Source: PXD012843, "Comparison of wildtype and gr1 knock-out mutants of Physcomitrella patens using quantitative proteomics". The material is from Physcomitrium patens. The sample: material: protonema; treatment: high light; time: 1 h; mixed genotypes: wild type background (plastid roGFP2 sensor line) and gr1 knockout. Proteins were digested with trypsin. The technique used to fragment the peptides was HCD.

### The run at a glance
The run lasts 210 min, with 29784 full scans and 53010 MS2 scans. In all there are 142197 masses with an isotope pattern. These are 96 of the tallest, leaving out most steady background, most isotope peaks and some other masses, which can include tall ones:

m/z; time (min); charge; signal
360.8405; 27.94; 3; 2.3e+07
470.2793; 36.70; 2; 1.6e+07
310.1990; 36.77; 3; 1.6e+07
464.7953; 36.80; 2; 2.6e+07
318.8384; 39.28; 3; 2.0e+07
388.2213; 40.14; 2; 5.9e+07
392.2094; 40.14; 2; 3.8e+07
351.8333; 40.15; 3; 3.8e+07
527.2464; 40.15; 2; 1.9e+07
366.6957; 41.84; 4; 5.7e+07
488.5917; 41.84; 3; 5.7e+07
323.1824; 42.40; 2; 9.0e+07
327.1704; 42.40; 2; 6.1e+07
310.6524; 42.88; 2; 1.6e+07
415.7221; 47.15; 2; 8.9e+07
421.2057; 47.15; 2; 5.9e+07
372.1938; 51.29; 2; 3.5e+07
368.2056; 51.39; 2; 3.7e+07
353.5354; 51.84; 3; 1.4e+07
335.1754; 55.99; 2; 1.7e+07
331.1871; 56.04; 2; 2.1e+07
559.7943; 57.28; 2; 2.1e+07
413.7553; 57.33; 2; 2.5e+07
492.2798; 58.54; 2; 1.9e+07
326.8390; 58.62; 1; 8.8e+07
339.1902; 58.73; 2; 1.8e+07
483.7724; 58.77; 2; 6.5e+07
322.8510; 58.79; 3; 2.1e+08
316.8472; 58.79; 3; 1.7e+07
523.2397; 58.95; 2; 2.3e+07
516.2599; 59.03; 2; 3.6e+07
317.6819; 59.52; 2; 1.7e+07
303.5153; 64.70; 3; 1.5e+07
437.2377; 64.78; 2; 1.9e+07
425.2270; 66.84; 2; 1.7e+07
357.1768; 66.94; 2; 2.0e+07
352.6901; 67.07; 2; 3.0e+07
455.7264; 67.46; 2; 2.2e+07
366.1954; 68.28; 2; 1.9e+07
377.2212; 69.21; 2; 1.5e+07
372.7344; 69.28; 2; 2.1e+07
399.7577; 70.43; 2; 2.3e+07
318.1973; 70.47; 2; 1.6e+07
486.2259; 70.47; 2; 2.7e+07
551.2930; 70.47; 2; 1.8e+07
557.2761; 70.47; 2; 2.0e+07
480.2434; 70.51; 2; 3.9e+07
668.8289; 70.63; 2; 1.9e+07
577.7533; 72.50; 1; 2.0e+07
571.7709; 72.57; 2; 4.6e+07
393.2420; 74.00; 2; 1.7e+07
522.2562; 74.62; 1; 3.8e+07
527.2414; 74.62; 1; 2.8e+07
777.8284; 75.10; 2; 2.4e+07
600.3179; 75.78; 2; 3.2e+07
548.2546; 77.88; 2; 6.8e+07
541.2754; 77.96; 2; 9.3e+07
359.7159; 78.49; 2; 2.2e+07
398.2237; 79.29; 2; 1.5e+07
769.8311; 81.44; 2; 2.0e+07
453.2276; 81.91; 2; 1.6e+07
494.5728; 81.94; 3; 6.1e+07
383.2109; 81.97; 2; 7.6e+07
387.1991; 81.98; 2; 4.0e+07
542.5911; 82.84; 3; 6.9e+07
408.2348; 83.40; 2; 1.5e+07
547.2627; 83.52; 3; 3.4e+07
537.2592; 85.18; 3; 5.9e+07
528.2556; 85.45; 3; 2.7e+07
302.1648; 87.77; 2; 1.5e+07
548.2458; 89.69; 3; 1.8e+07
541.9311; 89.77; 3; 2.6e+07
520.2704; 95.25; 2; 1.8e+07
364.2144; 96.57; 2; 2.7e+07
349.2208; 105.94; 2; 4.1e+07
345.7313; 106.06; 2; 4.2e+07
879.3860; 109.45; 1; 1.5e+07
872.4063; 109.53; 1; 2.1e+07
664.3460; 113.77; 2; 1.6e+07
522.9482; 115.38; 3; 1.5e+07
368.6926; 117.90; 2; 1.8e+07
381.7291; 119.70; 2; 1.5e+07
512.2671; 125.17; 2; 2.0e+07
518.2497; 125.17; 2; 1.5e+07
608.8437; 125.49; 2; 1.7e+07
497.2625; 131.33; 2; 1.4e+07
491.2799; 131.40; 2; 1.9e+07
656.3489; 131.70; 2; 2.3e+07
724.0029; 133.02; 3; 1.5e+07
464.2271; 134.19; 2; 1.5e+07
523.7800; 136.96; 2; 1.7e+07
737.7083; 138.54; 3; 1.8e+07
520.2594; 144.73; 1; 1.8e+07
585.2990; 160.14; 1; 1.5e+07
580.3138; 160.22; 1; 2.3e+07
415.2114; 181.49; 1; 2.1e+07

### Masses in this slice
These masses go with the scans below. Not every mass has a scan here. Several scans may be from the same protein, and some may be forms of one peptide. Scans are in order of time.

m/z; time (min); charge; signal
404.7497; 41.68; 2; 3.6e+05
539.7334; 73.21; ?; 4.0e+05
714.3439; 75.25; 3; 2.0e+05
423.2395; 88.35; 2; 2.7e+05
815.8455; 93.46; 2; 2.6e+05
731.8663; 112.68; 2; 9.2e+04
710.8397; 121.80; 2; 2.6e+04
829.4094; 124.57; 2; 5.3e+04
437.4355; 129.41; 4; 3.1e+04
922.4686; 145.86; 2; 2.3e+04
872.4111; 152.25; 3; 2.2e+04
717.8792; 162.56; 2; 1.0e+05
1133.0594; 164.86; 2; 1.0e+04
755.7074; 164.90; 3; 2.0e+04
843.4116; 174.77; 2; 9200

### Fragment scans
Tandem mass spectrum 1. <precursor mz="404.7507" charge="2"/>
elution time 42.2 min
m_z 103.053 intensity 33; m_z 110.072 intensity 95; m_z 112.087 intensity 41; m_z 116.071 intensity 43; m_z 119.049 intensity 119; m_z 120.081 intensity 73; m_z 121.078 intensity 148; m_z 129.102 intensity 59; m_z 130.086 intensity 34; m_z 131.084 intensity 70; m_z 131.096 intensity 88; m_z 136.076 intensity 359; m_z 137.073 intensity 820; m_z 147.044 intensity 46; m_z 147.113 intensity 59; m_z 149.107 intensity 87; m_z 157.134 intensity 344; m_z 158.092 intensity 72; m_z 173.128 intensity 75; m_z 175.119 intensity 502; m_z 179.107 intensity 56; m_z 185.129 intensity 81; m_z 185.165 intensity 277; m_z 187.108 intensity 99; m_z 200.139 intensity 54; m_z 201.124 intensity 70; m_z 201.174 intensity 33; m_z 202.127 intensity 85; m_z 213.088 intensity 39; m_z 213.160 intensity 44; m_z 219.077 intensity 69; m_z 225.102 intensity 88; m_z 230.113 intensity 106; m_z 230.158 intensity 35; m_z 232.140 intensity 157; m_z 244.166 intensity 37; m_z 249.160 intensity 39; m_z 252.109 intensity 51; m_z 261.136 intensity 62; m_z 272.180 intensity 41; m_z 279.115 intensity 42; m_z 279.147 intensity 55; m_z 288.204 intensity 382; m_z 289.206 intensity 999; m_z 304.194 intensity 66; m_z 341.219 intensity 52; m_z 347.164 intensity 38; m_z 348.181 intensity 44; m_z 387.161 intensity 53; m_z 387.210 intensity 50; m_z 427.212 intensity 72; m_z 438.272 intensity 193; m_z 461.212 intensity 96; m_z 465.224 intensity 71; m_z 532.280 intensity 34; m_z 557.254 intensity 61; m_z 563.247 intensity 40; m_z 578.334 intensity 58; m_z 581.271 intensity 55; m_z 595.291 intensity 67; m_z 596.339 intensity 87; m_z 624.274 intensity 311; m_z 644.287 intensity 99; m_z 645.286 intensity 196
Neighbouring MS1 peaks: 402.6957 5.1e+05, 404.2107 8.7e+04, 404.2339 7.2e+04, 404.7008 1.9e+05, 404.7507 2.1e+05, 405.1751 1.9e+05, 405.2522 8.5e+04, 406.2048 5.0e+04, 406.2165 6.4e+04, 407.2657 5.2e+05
Fragment ions:
- 129.102: y1-H2O
- 130.086: y1-NH3
- 147.113: y1
- 185.165: a2
- 213.160: b2
- 244.166: y2
- 341.219: y3
- 438.272: y4
- 578.334: y6-H2O
- 596.339: y6
Suggested sequence: VIGTPPPK, high, 90%
Source protein: Uncharacterized protein (LOC112277792, A0A2K1ICH6)

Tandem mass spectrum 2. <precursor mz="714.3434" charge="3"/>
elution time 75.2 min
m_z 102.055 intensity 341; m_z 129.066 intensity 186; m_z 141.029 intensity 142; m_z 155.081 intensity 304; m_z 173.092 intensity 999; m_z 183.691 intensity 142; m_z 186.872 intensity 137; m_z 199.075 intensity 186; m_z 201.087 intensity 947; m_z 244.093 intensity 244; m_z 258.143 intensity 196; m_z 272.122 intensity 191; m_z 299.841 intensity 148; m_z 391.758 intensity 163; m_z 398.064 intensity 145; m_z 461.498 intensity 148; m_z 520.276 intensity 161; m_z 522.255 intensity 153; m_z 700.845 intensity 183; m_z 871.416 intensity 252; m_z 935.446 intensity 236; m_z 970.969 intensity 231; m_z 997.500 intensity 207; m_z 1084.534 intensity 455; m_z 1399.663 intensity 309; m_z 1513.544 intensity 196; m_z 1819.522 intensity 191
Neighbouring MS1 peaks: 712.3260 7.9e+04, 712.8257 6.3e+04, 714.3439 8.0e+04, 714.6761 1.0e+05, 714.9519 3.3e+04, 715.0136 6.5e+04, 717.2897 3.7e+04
Fragment ions:
- 102.055: immonium E
- 129.066: internal AG
- 173.092: a2
- 201.087: b2
- 244.093: internal NE
- 258.143: y2-NH3
- 272.122: b3
- 871.416: y16^2
- 935.446: y18^2
- 970.969: y19^2
- 997.500: y8
- 1084.534: y9
- 1399.663: y12
Suggested sequence: AEAGADGAVDTVSTQNEIHQK, high, 90%
Source protein: Uncharacterized protein (LOC112277792, A0A2K1ICH6)

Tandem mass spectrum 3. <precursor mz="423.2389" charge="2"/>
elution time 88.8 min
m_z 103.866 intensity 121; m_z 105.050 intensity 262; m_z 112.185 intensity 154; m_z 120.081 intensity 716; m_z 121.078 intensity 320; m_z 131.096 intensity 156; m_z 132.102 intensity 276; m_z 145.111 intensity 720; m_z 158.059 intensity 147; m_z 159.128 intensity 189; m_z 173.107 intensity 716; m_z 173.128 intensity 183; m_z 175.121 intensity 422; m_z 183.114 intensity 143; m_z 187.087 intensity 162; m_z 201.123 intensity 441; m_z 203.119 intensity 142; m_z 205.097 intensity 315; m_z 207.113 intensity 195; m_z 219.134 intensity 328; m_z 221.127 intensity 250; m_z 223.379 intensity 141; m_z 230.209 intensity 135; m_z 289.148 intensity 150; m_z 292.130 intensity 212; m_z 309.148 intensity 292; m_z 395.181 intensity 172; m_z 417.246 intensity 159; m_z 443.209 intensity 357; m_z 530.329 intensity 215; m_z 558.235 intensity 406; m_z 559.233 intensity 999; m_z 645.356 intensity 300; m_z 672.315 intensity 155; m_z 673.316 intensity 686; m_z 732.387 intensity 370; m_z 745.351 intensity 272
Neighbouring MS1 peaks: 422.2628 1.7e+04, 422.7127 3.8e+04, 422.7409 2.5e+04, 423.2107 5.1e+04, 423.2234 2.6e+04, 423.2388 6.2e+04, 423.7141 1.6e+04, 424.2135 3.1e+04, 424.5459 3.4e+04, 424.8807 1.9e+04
Fragment ions:
- 173.128: a2
- 175.121: y1
- 183.114: b2-H2O
- 201.123: b2
- 417.246: y3
- 530.329: y4
- 645.356: y5
- 732.387: y6
Suggested sequence: LSDLLER, high, 95%
Source protein: RNA helicase (LOC112293260, A0A2K1KZR8)

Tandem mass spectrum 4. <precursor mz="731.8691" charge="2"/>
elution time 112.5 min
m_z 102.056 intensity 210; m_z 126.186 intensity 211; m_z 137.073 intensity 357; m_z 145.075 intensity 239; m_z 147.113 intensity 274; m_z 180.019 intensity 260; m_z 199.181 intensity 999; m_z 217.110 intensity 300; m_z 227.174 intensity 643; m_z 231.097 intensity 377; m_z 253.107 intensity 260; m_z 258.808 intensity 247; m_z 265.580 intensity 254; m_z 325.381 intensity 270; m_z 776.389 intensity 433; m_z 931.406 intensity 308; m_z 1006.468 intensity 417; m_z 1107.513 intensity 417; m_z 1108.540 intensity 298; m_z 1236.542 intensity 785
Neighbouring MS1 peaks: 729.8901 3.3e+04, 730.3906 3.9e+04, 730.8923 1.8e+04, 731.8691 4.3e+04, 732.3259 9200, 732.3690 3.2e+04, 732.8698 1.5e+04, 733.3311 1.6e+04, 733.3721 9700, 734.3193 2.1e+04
Fragment ions:
- 102.056: immonium E
- 199.181: a2
- 227.174: b2
- 231.097: internal ET
- 1006.468: y8
- 1107.513: y9
- 1236.542: y10
Suggested sequence: LLETTEEELTER, high, 90%
Source protein: DUF3456 domain-containing protein (LOC112280014, A0A2K1KVF1)

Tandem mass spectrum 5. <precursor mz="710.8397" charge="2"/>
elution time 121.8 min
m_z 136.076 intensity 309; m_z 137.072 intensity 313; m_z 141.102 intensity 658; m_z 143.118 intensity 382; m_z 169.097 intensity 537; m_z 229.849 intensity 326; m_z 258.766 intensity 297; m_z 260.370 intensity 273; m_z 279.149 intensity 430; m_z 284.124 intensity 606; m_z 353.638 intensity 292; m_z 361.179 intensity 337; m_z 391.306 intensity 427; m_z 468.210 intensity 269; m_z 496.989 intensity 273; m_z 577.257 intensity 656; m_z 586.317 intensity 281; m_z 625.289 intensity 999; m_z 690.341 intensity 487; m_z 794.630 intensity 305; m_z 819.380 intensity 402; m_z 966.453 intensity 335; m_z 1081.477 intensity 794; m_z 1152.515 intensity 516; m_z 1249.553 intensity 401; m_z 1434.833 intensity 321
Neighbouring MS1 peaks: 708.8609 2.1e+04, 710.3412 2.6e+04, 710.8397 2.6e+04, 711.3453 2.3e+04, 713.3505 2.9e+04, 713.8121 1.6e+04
Fragment ions:
- 141.102: internal PA-CO
- 143.118: a2
- 169.097: internal PA
- 284.124: internal PAD
- 361.179: y3
- 577.257: y5
- 625.289: y11^2
- 690.341: y6
- 819.380: y7
- 966.453: y8
- 1081.477: y9
- 1152.515: y10
- 1249.553: y11
Suggested sequence: AVPADFEITDGER as its M+1 isotope, very high, 99%
Source protein: a variant or close relative of Coatomer subunit beta' (LOC112291823, A0A2K1JGV2)

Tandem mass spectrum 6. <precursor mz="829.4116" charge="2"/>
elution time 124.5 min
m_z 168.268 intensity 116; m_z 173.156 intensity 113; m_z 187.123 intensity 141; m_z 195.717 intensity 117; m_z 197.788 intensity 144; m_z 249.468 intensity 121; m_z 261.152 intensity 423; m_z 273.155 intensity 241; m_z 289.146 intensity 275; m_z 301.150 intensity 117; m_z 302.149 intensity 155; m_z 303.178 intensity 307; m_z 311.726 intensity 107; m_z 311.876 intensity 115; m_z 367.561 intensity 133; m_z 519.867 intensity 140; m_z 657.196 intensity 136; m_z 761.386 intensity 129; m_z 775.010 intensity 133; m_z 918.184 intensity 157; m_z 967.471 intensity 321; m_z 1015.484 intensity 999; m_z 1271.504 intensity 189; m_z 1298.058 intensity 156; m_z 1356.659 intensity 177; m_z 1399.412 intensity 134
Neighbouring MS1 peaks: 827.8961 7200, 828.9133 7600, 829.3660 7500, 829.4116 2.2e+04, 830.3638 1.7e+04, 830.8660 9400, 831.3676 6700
Fragment ions:
- 273.155: a4
- 301.150: b4
- 303.178: y2
- 1015.484: y9
- 1356.659: y12
Suggested sequence: GSGVLDLPAQSDVDQR as its M+1 isotope, low, 60%
Source protein: Uncharacterized protein (LOC112277332, A0A2K1IDA2), if the peptide is right

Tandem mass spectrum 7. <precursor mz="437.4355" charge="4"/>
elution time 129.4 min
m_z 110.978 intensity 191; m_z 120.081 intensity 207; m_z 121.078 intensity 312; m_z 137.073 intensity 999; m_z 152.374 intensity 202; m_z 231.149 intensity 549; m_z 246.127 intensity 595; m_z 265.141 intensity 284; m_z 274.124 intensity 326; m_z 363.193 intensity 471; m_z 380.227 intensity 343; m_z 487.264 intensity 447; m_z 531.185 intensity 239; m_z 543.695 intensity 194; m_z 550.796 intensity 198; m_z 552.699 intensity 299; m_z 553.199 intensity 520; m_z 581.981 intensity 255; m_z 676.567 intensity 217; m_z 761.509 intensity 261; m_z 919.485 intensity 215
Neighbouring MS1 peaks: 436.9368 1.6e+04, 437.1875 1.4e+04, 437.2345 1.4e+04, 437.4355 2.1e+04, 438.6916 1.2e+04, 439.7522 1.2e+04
Fragment ions: no assignments
Suggested sequence: unknown

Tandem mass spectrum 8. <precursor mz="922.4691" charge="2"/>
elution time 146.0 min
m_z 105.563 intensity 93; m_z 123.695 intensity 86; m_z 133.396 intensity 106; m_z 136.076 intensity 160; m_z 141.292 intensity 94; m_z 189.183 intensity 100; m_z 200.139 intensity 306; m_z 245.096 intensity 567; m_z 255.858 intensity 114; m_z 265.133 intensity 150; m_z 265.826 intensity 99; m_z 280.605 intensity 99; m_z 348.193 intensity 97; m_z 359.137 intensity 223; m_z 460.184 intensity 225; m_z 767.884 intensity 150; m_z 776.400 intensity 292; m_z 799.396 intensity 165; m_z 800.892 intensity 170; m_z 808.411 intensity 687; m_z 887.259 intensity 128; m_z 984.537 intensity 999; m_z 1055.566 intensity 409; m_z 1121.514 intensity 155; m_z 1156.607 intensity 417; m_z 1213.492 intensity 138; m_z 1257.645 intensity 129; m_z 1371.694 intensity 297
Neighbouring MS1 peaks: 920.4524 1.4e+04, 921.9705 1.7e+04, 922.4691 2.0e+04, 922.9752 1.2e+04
Fragment ions:
- 200.139: a2
- 359.137: internal PM(+15.99)N
- 460.184: internal PM(+15.99)NT
- 776.400: y14-CH4SO^2
- 799.396: y14-H2O^2
- 808.411: y14^2
- 984.537: y8
- 1055.566: y9
- 1156.607: y10
- 1257.645: y11
- 1371.694: y12
Suggested sequence: NLPM(+15.99)NTTAPELEEVLR as its M+1 isotope, high, 90%
Source protein: Uncharacterized protein (LOC112277792, A0A2K1ICH6)

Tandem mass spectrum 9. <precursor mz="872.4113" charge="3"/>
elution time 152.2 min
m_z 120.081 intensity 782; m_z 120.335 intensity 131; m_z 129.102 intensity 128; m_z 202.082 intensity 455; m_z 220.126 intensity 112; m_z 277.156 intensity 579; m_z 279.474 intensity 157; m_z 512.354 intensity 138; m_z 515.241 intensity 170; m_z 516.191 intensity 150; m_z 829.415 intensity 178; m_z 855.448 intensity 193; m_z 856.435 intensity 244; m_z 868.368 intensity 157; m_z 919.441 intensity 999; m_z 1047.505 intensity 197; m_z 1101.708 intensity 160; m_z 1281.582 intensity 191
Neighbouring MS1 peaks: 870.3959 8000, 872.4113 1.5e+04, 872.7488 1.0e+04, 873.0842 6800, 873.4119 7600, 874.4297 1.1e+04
Fragment ions:
- 120.081: immonium F
- 129.102: y1-H2O
- 202.082: b2
- 515.241: y10-H2O^2
- 829.415: b8
- 919.441: y9
- 1047.505: y10
- 1281.582: y12
Suggested sequence: SNVQTGEIAGTFESFQPSDTDLGSK, low, 60%
Source protein: 33 kDa subunit of oxygen evolving system of photosystem II (LOC112280608, A9RS28), if the peptide is right

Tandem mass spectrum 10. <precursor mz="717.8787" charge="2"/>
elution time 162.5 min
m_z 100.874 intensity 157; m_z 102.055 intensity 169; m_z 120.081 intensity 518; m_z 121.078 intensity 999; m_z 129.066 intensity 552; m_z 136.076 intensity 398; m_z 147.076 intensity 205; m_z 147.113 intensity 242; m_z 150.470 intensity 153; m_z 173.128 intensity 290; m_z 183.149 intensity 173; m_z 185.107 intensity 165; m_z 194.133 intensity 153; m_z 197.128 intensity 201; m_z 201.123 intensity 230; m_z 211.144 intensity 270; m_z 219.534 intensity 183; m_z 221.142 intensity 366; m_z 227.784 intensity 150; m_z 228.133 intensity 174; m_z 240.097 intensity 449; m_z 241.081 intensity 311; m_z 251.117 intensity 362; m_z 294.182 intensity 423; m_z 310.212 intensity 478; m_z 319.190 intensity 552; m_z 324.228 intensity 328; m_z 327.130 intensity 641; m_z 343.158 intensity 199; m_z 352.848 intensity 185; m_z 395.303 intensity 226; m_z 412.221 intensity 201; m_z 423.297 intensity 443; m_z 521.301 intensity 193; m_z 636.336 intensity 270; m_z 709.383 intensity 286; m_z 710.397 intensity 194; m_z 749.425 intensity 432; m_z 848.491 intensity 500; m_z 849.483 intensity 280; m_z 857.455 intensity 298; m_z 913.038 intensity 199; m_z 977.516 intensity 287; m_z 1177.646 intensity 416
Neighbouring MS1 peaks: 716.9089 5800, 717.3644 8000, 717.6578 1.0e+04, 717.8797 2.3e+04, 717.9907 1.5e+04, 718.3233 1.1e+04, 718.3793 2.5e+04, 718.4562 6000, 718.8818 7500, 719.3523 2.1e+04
Fragment ions:
- 102.055: a1
- 120.081: immonium F
- 147.113: y1
- 240.097: b2-H2O
- 241.081: b2-NH3
- 294.182: y2
- 327.130: b3-H2O
- 521.301: y4
- 636.336: y5
- 749.425: y6
- 848.491: y7
- 1177.646: y10
Suggested sequence: EQSLEVIDNIFK, very high, 99%
Source protein: GST N-terminal domain-containing protein (LOC112288856, A9RIP1)

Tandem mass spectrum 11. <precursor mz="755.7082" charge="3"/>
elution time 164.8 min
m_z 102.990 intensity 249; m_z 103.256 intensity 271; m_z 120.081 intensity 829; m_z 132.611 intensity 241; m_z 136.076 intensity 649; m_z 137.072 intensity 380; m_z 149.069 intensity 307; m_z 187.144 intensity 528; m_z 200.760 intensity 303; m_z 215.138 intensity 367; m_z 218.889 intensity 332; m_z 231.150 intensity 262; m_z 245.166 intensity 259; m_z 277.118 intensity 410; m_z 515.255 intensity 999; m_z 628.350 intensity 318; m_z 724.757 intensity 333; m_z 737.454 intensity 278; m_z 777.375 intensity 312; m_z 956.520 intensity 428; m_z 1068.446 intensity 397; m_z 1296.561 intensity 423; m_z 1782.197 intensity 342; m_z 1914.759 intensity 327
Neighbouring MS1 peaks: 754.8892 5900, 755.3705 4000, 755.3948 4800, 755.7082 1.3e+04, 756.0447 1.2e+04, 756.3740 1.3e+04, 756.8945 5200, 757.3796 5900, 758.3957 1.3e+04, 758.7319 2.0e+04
Fragment ions:
- 120.081: immonium F
- 136.076: immonium Y
- 277.118: b2
- 515.255: y5
- 628.350: y6
- 956.520: y9
- 1068.446: b9
Suggested sequence: FEEVDGIDYAAVTVQLPGGER, high, 90%
Source protein: 33 kDa subunit of oxygen evolving system of photosystem II (LOC112280608, A9RS28)

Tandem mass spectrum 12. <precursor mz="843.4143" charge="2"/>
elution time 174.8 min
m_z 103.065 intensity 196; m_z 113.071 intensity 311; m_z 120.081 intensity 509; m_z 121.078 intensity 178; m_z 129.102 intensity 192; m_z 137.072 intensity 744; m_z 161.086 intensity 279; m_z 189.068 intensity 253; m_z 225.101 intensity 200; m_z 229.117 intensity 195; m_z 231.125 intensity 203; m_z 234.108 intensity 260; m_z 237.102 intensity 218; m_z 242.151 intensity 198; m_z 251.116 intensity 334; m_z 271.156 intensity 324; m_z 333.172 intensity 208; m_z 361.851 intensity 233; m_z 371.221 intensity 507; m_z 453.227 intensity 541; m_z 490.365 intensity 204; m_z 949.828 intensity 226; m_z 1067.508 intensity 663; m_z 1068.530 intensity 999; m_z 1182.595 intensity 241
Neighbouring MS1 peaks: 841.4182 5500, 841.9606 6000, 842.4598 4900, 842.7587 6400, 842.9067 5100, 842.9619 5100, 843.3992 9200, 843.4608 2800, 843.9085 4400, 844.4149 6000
Fragment ions: no assignments
Suggested sequence: no reliable match

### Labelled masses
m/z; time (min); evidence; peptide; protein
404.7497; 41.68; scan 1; VIGTPPPK; Uncharacterized protein (A0A2K1ICH6)
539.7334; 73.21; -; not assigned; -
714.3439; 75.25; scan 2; AEAGADGAVDTVSTQNEIHQK; Uncharacterized protein (A0A2K1ICH6)
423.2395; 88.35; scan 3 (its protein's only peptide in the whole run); LSDLLER; RNA helicase (A0A2K1KZR8) (rests on one peptide)
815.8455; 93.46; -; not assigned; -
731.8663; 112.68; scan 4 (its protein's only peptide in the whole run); LLETTEEELTER; DUF3456 domain-containing protein (A0A2K1KVF1) (rests on one peptide)
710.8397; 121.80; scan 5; AVPADFEITDGER as its M+1 isotope; a variant or close relative of Coatomer subunit beta' (A0A2K1JGV2)
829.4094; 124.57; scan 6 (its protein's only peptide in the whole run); GSGVLDLPAQSDVDQR as its M+1 isotope (uncertain); Uncharacterized protein (A0A2K1IDA2), if the peptide is right (rests on one peptide)
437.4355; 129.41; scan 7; not assigned; -
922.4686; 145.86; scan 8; NLPM(+15.99)NTTAPELEEVLR as its M+1 isotope; Uncharacterized protein (A0A2K1ICH6)
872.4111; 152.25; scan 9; SNVQTGEIAGTFESFQPSDTDLGSK (uncertain); 33 kDa subunit of oxygen evolving system of photosystem II (A9RS28), if the peptide is right
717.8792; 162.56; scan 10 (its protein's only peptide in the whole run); EQSLEVIDNIFK; GST N-terminal domain-containing protein (A9RIP1) (rests on one peptide)
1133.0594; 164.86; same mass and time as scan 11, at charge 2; FEEVDGIDYAAVTVQLPGGER; 33 kDa subunit of oxygen evolving system of photosystem II (A9RS28)
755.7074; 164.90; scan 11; FEEVDGIDYAAVTVQLPGGER; 33 kDa subunit of oxygen evolving system of photosystem II (A9RS28)
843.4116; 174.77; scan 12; not assigned; -

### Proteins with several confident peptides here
- Scans 1, 2 and 8: 3 peptides of Uncharacterized protein (LOC112277792, A0A2K1ICH6). These scans cover residues 51-71, 250-257 and 305-320 of its 483 residues.